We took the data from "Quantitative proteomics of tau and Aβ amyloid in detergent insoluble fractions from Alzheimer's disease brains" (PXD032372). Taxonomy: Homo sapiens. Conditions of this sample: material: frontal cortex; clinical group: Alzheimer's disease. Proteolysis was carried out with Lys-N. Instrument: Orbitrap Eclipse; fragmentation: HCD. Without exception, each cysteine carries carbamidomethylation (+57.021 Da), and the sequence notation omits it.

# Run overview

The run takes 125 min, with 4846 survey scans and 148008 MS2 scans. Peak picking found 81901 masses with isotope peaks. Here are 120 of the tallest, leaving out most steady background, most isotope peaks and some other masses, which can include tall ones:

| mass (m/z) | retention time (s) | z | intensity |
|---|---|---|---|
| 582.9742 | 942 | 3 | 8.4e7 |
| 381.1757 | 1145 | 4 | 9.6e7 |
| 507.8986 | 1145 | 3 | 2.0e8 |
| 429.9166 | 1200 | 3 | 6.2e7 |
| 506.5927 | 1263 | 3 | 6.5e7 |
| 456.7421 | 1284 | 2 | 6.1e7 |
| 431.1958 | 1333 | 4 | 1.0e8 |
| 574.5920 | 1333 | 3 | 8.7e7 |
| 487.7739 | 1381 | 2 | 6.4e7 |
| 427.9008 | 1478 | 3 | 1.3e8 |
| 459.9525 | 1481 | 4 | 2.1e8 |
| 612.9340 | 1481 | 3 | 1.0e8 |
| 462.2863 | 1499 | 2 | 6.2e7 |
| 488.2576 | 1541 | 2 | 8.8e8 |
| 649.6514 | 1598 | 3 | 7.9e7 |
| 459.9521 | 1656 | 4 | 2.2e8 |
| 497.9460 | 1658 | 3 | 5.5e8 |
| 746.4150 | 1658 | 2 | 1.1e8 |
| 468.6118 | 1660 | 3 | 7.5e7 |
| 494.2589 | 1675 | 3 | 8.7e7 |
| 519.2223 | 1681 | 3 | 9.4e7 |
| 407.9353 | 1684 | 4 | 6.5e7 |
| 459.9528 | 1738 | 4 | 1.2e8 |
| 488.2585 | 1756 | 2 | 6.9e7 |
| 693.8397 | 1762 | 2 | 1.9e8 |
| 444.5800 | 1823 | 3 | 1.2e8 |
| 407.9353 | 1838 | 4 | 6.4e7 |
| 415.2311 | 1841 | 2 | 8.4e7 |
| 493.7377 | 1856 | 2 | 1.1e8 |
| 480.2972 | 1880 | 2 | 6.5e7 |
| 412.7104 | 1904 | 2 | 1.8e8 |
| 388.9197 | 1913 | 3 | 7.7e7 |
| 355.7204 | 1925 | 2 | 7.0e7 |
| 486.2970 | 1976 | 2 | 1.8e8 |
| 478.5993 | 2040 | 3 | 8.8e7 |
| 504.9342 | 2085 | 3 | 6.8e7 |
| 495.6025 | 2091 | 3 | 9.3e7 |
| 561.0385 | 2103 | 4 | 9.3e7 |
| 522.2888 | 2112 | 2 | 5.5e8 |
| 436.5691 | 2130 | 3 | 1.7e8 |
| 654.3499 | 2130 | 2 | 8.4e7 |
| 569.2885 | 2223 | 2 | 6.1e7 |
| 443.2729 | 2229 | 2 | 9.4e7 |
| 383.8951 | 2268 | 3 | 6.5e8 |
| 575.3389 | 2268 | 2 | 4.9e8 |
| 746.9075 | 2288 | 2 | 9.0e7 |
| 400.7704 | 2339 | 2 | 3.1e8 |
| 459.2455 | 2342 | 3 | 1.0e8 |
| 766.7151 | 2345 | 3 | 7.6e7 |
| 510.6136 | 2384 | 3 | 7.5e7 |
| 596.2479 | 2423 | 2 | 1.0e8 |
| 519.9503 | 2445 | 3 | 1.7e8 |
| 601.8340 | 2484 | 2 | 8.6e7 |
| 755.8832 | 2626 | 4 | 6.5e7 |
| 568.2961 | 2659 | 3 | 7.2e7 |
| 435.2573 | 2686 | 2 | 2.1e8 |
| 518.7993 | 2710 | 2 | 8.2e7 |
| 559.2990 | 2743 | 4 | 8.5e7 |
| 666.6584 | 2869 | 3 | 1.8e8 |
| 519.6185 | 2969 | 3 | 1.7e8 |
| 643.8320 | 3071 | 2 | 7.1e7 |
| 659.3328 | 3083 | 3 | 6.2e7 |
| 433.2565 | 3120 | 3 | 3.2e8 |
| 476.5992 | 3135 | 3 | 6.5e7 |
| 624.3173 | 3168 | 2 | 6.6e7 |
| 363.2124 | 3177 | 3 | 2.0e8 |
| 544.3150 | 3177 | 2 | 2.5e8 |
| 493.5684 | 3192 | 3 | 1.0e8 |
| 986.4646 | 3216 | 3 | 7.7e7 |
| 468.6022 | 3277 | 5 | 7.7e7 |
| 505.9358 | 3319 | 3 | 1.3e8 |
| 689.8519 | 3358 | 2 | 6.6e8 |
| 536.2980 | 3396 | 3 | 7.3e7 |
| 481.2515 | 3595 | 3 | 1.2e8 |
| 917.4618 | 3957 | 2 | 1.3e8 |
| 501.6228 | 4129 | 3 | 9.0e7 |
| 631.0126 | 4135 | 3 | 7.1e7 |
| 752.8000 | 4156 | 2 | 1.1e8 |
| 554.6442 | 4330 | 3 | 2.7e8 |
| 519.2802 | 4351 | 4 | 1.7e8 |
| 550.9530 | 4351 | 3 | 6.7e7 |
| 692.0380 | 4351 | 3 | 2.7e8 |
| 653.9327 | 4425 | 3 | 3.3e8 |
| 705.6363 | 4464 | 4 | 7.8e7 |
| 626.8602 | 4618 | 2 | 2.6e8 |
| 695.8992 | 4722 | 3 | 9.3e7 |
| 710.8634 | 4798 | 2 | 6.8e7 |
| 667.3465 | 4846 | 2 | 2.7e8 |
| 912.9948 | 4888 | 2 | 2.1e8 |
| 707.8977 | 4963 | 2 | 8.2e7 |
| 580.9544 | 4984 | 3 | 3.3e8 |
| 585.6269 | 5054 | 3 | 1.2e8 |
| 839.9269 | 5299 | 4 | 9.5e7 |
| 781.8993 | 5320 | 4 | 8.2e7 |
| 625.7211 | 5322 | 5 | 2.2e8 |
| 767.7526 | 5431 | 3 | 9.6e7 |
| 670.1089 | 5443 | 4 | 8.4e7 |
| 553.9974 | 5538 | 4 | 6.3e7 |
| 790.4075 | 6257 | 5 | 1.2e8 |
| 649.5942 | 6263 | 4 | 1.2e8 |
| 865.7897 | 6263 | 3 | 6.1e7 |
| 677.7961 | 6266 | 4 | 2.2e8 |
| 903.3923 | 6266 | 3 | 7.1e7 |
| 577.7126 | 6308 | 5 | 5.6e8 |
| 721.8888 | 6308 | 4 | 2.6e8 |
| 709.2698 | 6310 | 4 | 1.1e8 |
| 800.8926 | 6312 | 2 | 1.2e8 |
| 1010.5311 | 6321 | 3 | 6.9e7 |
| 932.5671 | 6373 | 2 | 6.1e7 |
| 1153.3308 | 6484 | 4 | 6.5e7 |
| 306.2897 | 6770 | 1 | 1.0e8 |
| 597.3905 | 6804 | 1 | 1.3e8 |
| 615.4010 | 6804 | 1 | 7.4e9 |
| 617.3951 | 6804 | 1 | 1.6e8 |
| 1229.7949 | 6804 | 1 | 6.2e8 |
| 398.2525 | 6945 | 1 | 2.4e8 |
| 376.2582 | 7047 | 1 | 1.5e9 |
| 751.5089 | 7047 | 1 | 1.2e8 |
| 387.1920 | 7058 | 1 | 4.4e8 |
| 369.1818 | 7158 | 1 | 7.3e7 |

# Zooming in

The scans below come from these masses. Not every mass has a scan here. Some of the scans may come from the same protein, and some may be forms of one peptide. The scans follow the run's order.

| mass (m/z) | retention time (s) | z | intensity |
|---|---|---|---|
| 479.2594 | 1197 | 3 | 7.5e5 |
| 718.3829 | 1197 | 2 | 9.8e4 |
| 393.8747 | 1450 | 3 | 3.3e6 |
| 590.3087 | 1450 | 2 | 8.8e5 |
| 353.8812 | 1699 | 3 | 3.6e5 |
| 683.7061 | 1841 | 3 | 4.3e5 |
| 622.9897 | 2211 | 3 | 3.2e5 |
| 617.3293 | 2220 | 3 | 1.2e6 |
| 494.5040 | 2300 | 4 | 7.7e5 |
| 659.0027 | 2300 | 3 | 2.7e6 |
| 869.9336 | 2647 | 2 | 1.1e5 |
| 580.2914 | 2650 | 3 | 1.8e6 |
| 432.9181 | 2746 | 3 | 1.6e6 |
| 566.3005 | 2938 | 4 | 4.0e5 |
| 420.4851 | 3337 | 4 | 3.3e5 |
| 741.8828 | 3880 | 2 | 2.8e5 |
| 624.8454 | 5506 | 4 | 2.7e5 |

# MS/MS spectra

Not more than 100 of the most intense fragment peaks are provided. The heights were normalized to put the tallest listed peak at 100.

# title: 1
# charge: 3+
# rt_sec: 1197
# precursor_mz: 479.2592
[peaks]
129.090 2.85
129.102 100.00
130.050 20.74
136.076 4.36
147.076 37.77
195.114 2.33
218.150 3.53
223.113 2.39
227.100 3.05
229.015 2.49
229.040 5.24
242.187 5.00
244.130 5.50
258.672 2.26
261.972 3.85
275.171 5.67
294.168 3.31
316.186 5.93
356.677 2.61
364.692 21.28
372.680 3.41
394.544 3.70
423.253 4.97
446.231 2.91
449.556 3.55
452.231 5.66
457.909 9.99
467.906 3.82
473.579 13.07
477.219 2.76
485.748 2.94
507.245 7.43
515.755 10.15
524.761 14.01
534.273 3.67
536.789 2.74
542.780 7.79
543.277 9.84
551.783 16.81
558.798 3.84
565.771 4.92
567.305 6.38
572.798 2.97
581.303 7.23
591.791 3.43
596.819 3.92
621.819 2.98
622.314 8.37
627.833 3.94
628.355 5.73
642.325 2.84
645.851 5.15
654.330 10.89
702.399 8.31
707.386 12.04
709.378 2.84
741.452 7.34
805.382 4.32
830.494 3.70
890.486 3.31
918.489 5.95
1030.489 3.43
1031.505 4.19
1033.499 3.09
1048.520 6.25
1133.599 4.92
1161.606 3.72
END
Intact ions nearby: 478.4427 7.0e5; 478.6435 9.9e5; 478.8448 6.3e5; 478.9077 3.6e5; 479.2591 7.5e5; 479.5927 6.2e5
Peak labels:
y1+ +Q	147.076
y2+ +K	275.171
y10++	596.819
y11++ +D	654.330
b2+ +KD	244.130
b9+	1048.520
b9++	524.761
b10+ +I	1161.606
b10++	581.303
y1-NH3+	130.050
b2-NH3+	227.100
b9-H2O+	1030.489
b9-NH3+	1031.505
b9-H2O++	515.755
b10-NH3++	572.798
a10+	1133.599
prec-NH3+++	473.579
Assignment: KDHRPETPSIKQ - 90%

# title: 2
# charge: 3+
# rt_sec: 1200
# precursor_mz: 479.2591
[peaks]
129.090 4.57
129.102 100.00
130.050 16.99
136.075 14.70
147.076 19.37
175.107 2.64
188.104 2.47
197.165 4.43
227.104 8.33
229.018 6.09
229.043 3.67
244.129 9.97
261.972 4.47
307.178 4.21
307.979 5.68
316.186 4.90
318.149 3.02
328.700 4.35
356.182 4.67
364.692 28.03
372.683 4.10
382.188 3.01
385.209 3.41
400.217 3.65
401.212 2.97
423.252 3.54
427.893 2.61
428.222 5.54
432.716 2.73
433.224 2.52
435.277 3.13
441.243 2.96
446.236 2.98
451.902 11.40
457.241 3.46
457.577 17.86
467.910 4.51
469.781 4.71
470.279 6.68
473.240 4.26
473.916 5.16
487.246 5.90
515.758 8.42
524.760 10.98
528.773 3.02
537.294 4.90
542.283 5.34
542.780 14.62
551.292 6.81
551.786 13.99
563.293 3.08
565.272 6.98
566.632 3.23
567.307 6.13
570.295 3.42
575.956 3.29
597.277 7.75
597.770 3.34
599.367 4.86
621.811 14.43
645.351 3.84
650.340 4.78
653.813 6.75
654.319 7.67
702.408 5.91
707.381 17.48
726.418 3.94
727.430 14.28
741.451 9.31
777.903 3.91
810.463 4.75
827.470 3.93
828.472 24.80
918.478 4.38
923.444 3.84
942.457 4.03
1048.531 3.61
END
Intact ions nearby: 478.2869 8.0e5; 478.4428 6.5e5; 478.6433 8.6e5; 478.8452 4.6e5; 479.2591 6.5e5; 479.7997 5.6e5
The same precursor as scan 1 and at about the same time. Shared peaks include scan 1's b2+, b9+, b9++ and y1+.
Peak labels:
y1+ +Q	147.076
b2+ +KD	244.129
b4+ +HR	537.294
b7++ +PET	432.716
b9+ +PS	1048.531
b9++	524.760
b11++ +IK	645.351
y1-NH3+	130.050
y8-H2O++	441.243
b2-NH3+	227.104
b9-H2O++	515.758
Assignment: KDHRPETPSIKQ - 90%

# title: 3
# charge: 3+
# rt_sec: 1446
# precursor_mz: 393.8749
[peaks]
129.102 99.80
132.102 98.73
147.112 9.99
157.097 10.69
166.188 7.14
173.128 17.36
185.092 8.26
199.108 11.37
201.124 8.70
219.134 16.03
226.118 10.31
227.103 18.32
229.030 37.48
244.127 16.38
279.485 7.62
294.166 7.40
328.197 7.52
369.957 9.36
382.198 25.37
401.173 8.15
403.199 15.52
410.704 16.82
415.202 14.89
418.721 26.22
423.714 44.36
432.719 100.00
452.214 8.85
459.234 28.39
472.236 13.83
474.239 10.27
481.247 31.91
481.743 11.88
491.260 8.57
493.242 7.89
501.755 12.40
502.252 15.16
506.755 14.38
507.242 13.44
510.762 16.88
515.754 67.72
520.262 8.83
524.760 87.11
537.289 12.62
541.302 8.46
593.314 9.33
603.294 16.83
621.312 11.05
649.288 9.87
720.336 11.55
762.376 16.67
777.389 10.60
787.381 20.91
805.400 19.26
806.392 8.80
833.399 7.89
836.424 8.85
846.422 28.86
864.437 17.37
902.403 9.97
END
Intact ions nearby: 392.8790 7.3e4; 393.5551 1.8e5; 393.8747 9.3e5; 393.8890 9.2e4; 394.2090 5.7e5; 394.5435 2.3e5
Relative to scan 2, this peptide measures about 256.15 Da lighter. The peaks in common include scan 2's b2+, b4+, b7++ and b9++.
Peak labels:
y1+ +I	132.102
y2+ +S	219.134
b2+ +KD	244.127
b4+ +HR	537.289
b6++ +PE	382.198
b7+ +T	864.437
b7++	432.719
b8++ +P	481.247
b9++ +S	524.760
y2-H2O+	201.124
b2-H2O+	226.118
b2-NH3+	227.103
b4-NH3+	520.262
b7-H2O+	846.422
b7-H2O++	423.714
b8-H2O++	472.236
b9-H2O++	515.754
int. PS-CO	157.097
int. PS	185.092
int. TP	199.108
int. HR	294.166
Assignment: KDHRPETPSI - 99%

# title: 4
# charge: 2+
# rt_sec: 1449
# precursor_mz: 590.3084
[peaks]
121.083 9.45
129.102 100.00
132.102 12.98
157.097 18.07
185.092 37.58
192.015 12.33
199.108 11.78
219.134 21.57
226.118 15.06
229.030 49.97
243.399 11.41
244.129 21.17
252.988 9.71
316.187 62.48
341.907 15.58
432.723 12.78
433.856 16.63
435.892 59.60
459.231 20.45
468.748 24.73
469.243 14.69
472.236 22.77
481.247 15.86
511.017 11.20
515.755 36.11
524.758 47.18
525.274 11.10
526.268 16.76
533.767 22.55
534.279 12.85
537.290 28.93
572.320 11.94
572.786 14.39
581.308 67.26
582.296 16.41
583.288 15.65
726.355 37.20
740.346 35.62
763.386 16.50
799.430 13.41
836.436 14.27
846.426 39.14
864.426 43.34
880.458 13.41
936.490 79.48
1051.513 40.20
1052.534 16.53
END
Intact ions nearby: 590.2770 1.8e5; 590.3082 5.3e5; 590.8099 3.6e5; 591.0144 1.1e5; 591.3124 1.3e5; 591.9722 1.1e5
The same neutral mass as scan 3, at another charge and at about the same time. The peaks in common include that scan's b2+, b4+, b7+, b7++, b8++, b9++, y1+ and y2+.
Peak labels:
y1+ +I	132.102
y2+ +S	219.134
y3+ +P	316.187
y7+	799.430
y8+ +H	936.490
y8++	468.748
y9+ +D	1051.513
b2+ +KD	244.129
b4+ +HR	537.290
b6+ +PE	763.386
b7+ +T	864.426
b7++	432.723
b8++ +P	481.247
b9++ +S	524.758
b2-H2O+	226.118
b7-H2O+	846.426
b8-H2O++	472.236
b9-H2O++	515.755
a7+	836.436
prec-H2O++	581.308
int. PS-CO	157.097
int. PS	185.092
int. TP	199.108
Assignment: KDHRPETPSI - 99%

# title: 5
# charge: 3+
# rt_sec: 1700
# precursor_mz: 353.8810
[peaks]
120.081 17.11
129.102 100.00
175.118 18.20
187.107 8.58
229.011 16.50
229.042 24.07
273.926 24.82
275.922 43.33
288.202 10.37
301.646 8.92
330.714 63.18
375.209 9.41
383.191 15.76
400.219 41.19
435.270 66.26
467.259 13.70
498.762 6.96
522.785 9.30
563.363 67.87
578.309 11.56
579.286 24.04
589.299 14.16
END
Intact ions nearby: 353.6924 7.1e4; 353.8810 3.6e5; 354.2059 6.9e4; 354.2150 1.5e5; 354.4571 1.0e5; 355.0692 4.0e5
Peak labels:
y1+ +R	175.118
y2+ +L	288.202
y3+ +F	435.270
y4+ +K	563.363
y5++ +P	330.714
b4+	400.219
b4-NH3+	383.191
Imm-F	120.081
Assignment: KGVDPKFLR - 99%

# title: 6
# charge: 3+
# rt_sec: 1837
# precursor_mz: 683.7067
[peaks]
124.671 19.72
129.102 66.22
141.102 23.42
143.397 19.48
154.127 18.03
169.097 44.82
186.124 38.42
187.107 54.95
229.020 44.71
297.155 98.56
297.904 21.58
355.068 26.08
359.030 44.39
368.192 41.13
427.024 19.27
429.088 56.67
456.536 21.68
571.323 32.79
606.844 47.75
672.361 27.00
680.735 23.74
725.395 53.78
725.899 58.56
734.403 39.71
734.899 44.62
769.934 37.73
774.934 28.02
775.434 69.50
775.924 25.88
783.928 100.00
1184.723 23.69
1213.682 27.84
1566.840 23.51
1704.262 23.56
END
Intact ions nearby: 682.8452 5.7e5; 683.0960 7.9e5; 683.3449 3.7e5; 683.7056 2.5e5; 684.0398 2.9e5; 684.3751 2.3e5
Peak labels:
y2+ +AP	187.107
b5+	571.323
b6+ +T	672.361
b12++	606.844
b15++ +PAS	734.403
b16+ +V	1566.840
b16++	783.928
y2-H2O+	169.097
y3-H2O+	297.155
y4-H2O+	368.192
b15-H2O++	725.395
b15-NH3++	725.899
b16-H2O++	774.934
b16-NH3++	775.434
b15++ M+1	734.899
Assignment: KAKDQTKAQAAAPASVPAQAP - 90%

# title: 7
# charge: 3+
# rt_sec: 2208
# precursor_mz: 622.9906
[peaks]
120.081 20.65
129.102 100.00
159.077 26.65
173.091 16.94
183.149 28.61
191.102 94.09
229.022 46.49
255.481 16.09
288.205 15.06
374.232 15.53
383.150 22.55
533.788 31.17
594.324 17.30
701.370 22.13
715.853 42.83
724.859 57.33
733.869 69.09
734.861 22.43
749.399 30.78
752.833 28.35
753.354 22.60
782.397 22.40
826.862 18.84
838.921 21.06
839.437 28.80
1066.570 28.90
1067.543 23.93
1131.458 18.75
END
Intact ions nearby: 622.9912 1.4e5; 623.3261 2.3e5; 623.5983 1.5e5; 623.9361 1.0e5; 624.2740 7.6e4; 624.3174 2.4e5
Peak labels:
y2+ +TA	191.102
b2++ +KK	129.102
b8+	839.437
b10+ +LN	1066.570
b10++	533.788
b14++	733.869
b15++ +P	782.397
b16++ +I	838.921
y2-H2O+	173.091
y15-H2O++	753.354
b14-H2O++	724.859
Assignment: KKSHSSPSLNPDTSPITA - 90%

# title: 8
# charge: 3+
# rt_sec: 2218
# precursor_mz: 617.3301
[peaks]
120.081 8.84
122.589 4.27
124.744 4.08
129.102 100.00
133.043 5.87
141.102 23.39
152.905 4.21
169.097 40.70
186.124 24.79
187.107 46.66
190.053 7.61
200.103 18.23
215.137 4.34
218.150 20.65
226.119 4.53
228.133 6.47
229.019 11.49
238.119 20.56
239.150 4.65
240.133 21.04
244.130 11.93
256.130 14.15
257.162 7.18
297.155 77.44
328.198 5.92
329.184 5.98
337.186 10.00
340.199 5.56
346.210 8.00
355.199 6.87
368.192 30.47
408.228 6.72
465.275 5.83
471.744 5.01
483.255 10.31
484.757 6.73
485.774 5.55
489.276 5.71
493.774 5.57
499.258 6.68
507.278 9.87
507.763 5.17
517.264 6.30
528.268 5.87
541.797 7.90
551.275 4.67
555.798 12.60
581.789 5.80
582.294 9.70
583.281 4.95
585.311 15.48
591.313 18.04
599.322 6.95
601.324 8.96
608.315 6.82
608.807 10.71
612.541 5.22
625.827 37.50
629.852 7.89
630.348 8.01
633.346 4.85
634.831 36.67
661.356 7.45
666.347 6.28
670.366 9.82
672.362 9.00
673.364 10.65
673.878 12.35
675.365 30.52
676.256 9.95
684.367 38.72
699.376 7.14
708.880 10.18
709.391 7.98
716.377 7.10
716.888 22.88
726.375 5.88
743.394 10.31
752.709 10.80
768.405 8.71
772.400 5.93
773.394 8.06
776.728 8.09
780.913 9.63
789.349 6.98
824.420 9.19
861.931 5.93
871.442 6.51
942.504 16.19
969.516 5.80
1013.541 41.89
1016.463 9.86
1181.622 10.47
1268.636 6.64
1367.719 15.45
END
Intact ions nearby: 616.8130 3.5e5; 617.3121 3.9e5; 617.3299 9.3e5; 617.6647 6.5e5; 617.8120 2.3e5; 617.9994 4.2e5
Compared with scan 6, the neutral mass is about 199.13 Da lighter. Shared peaks include that scan's y2+. Shifted by that mass, divided by the ion's charge: scan 6's b12++ to 507.278 (b10++ here), b15++ to 634.831 (b13++ here), b16+ to 1367.719 (b14+ here), b16++ to 684.367 (b14++ here).
Peak labels:
y2+ +AP	187.107
y5+ +PAQ	483.255
b2+ +KD	244.130
b5+ +QTK	601.324
b6+ +A	672.362
b9+ +QAA	942.504
b10+ +A	1013.541
b10++	507.278
b11++ +P	555.798
b12+ +A	1181.622
b12++	591.313
b13+ +S	1268.636
b13++	634.831
b14+ +V	1367.719
b14++	684.367
b16++ +PA	768.405
y2-H2O+	169.097
y3-H2O+	297.155
y4-H2O+	368.192
b2-H2O+	226.119
b13-H2O++	625.827
b14-H2O++	675.365
int. PAS-H2O	238.119
int. AAP	240.133
int. PAS	256.130
int. KAQ	328.198
int. PASV	355.199
Assignment: KDQTKAQAAAPASVPAQAP - 99%

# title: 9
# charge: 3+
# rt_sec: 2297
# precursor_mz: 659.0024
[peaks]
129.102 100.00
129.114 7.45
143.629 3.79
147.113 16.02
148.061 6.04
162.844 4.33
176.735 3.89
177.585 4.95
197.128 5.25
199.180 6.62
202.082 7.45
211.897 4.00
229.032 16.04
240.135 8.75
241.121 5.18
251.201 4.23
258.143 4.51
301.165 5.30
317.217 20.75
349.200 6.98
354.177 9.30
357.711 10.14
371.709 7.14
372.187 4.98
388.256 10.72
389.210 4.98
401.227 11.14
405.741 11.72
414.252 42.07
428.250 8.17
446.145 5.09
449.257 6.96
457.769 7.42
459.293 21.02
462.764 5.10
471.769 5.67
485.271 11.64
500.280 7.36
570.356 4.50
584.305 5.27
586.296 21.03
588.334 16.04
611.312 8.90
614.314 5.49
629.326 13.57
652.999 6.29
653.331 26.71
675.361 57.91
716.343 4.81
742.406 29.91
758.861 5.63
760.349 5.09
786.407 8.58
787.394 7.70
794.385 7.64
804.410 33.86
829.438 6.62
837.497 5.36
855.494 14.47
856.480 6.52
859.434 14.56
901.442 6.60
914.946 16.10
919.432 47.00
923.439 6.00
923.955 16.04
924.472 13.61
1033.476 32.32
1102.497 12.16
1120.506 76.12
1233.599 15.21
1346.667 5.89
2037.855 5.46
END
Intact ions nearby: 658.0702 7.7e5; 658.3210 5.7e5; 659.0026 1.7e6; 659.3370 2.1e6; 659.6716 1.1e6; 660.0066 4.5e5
Peak labels:
y1+ +K	147.113
y3+ +GL	317.217
y4+ +A	388.256
y5+ +A	459.293
y6+ +E	588.334
y7+ +S	675.361
y8+ +E	804.410
y9+ +D	919.432
y10+ +N	1033.476
y11+ +S	1120.506
y12+ +L	1233.599
y13+ +L	1346.667
y17++	859.434
y18++ +E	923.955
b2+ +KE	258.143
b4+ +GG	372.187
b5+ +K	500.280
b6+ +E	629.326
b7+ +L	742.406
b7++	371.709
b8+ +L	855.494
b8++	428.250
b9++ +S	471.769
b11++ +ND	586.296
b14++ +ESE	758.861
b15++ +A	794.385
b18++ +AGL	914.946
y1-H2O+	129.102
y8-H2O+	786.407
y8-NH3+	787.394
y9-H2O+	901.442
y11-H2O+	1102.497
b2-H2O+	240.135
b2-NH3+	241.121
b4-H2O+	354.177
b6-H2O+	611.312
b8-H2O+	837.497
b9-H2O++	462.764
prec-H2O+++	652.999
prec-NH3+++	653.331
int. SN	202.082
Assignment: KEGGKELLSNDESEAAGLK - 99%

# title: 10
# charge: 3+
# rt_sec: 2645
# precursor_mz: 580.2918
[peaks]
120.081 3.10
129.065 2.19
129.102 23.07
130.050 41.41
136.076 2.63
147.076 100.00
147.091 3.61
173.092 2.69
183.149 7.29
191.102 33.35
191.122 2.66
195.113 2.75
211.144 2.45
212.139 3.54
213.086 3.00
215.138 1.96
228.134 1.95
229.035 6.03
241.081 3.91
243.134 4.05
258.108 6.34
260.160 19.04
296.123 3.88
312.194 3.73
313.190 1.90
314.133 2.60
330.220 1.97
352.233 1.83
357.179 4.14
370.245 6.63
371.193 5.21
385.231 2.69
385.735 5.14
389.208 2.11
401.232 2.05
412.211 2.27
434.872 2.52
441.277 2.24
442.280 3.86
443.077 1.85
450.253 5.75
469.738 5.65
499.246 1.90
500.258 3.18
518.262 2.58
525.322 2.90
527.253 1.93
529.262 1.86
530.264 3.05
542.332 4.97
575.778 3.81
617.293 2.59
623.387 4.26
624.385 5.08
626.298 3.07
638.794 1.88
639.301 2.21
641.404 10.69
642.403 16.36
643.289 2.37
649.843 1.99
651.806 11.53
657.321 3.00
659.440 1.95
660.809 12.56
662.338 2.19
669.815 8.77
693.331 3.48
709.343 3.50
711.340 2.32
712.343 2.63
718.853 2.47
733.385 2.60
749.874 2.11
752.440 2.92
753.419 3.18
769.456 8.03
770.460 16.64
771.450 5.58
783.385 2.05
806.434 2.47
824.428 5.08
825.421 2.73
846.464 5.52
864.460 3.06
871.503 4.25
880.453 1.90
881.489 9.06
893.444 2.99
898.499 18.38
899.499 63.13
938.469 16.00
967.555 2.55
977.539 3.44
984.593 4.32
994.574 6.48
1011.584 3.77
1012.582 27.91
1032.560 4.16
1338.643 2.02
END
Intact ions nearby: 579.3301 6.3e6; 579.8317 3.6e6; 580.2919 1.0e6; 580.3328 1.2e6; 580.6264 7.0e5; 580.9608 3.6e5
Against scan 7, the neutral mass is about 128.10 Da lighter. Shared peaks include that scan's y2+. Shifted by that mass, divided by the ion's charge: scan 7's b8+ to 711.340 (b7+ here), b10+ to 938.469 (b9+ here), b10++ to 469.738 (b9++ here), b14++ to 669.815 (b13++ here).
Peak labels:
y2+ +TA	191.102
y4+ +PI	401.232
b5+	527.253
b7+ +PS	711.340
b8+ +L	824.428
b9+ +N	938.469
b9++	469.738
b10++ +P	518.262
b11++ +D	575.778
b12++ +T	626.298
b13+ +S	1338.643
b13++	669.815
b16++ +PIT	825.421
y2-H2O+	173.092
y8-H2O+	783.385
b7-H2O+	693.331
b12-H2O++	617.293
b13-H2O++	660.809
b14-H2O++	709.343
Assignment: KSHSSPSLNPDTSPITA - 99%

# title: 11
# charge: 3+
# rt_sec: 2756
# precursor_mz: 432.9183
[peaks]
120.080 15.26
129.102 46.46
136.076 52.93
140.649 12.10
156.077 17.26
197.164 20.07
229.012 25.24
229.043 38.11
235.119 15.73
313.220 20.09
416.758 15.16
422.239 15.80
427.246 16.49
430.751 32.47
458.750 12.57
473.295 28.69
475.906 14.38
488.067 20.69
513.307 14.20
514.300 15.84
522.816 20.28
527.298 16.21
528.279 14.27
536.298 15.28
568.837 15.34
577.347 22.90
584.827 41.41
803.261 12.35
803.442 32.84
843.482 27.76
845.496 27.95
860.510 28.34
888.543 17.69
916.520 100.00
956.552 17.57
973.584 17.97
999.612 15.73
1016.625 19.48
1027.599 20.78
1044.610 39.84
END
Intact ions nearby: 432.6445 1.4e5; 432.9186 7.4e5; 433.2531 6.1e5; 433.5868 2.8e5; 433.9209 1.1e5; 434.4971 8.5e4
Peak labels:
y9++	528.279
y10++ +L	584.827
b4+	513.307
b7+ +LAY	860.510
b7++	430.751
b8+ +I	973.584
b9+ +A	1044.610
b9++	522.816
y2-H2O+	235.119
b7-NH3+	843.482
b7-NH3++	422.239
b8-NH3+	956.552
b9-NH3+	1027.599
b9-NH3++	514.300
a9+	1016.625
prec-NH3+++	427.246
Imm-Y	136.076
Assignment: KLDRLAYIAHP - 99%

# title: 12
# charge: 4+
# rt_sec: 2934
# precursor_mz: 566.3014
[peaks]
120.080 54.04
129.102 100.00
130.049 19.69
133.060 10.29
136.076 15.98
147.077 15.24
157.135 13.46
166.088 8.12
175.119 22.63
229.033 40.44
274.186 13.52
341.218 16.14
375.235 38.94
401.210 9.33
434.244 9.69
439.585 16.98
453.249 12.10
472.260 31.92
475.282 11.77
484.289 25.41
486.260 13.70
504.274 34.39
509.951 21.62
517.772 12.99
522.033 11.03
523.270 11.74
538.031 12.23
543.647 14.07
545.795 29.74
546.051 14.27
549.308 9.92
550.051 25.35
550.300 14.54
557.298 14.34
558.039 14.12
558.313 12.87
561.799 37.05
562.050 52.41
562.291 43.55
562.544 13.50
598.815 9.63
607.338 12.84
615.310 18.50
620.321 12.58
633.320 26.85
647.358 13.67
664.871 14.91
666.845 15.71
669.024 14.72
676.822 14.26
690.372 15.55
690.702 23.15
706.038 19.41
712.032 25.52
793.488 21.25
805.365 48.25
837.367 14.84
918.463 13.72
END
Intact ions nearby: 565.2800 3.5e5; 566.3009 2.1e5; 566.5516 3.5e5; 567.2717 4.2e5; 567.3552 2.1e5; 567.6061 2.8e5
Peak labels:
y1+ +R	175.119
y2+ +V	274.186
y3+ +T	375.235
y4+ +E	504.274
y5+ +E	633.320
y7+ +GD	805.365
y8+ +L	918.463
y17+++	669.024
y18+++ +E	712.032
y4-H2O+	486.260
y5-H2O+	615.310
prec-CH4SO++++	550.300
prec-H2O++++	561.799
prec-NH3++++	562.050
Imm-F	120.080
Assignment: KELKPTKPM[+15.9949]QFLGDEETVR - 99%

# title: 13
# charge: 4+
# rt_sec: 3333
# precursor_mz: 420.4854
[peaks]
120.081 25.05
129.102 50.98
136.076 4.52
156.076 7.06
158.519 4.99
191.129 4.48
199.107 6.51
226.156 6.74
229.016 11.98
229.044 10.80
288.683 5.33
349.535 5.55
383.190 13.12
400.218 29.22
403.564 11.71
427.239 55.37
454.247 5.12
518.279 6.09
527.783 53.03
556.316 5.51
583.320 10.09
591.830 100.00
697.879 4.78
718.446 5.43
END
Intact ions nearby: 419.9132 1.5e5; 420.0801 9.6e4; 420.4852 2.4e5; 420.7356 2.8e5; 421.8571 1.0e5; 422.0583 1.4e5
Peak labels:
y7++	454.247
y8++ +F	527.783
y9++ +K	591.830
y10+++ +P	427.239
b4+	400.218
y9-NH3++	583.320
b4-NH3+	383.190
int. PK	226.156
Imm-F	120.081
Assignment: KGVDPKFLRNMRFA - 90%

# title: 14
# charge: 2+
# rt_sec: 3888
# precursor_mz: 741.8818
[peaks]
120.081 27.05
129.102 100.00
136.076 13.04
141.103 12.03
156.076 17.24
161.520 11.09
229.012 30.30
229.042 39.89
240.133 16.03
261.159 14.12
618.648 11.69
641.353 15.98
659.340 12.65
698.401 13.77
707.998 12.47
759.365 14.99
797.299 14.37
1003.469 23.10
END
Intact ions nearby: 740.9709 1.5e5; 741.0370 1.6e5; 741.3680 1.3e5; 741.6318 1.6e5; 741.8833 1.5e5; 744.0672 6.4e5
Peak labels: -
Assignment: not identified

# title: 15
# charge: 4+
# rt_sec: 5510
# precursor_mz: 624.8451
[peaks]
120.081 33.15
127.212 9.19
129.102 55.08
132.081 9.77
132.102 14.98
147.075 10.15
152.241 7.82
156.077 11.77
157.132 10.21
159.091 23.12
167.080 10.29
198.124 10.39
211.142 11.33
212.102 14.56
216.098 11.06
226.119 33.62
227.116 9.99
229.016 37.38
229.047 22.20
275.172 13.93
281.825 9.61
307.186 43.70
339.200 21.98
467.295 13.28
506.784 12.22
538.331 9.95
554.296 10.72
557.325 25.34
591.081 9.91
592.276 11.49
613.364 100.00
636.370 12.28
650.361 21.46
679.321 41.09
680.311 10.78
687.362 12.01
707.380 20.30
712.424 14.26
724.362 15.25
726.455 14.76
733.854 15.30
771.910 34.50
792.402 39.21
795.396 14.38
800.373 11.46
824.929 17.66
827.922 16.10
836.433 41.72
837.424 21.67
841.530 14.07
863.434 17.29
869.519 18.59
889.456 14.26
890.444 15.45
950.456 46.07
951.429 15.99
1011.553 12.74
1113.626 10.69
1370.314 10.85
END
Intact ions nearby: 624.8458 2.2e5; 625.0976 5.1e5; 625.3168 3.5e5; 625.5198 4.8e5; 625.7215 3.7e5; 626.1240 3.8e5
Peak labels:
y2+ +AG	147.075
y3+ +K	275.172
y6+ +PQI	613.364
y6++	307.186
y7+ +V	712.424
b8+	869.519
b10+ +PF	1113.626
b10++	557.325
b11++ +W	650.361
b12++ +N	707.380
b13++ +E	771.910
b14++ +E	836.433
y18-NH3++	1011.553
b2-H2O+	226.119
b14-NH3++	827.922
int. LP	211.142
int. PQI	339.200
int. PQIK	467.295
int. PQIKA	538.331
Imm-F	120.081
Imm-W	159.091
Assignment: KDTIARALPFWNEEIVPQIKAG - 90%

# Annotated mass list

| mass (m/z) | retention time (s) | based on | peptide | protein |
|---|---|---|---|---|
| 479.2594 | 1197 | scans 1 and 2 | KDHRPETPSIKQ | PSD3 |
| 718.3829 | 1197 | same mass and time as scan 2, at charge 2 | KDHRPETPSIKQ | PSD3 |
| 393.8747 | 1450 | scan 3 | KDHRPETPSI | PSD3 |
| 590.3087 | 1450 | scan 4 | KDHRPETPSI | PSD3 |
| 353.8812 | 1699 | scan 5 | KGVDPKFLR | RPL29 |
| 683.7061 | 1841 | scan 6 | KAKDQTKAQAAAPASVPAQAP | RPL29 |
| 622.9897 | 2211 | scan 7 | KKSHSSPSLNPDTSPITA | PSD3 |
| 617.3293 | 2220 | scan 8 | KDQTKAQAAAPASVPAQAP | RPL29 |
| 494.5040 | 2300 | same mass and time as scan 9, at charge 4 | KEGGKELLSNDESEAAGLK | PSD3 |
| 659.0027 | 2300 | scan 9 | KEGGKELLSNDESEAAGLK | PSD3 |
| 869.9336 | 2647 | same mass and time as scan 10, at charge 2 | KSHSSPSLNPDTSPITA | PSD3 |
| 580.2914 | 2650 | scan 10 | KSHSSPSLNPDTSPITA | PSD3 |
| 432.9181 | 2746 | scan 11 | KLDRLAYIAHP | RPL29 |
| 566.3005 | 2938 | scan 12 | KELKPTKPM[+15.9949]QFLGDEETVR | PGAM2 |
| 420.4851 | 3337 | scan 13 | KGVDPKFLRNMRFA | RPL29 |
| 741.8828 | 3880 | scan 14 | unknown | - |
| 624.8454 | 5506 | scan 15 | KDTIARALPFWNEEIVPQIKAG | PGAM2 |

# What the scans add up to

- Scans 1, 2, 3, 4, 7, 9 and 10: 5 peptides of PH and SEC7 domain-containing protein 3 (PSD3, Q9NYI0). These scans cover residues 989-1024 and 1034-1045 of its 1048 residues.
- Scans 5, 6, 8, 11 and 13: 5 peptides of Large ribosomal subunit protein eL29 (RPL29, P47914). These scans cover residues 33-46, 92-102 and 128-148 of its 159 residues.
- Scans 12 and 15: 2 peptides of Phosphoglycerate mutase 2 (PGAM2, P15259). These scans cover residues 157-178 and 222-240 of its 253 residues.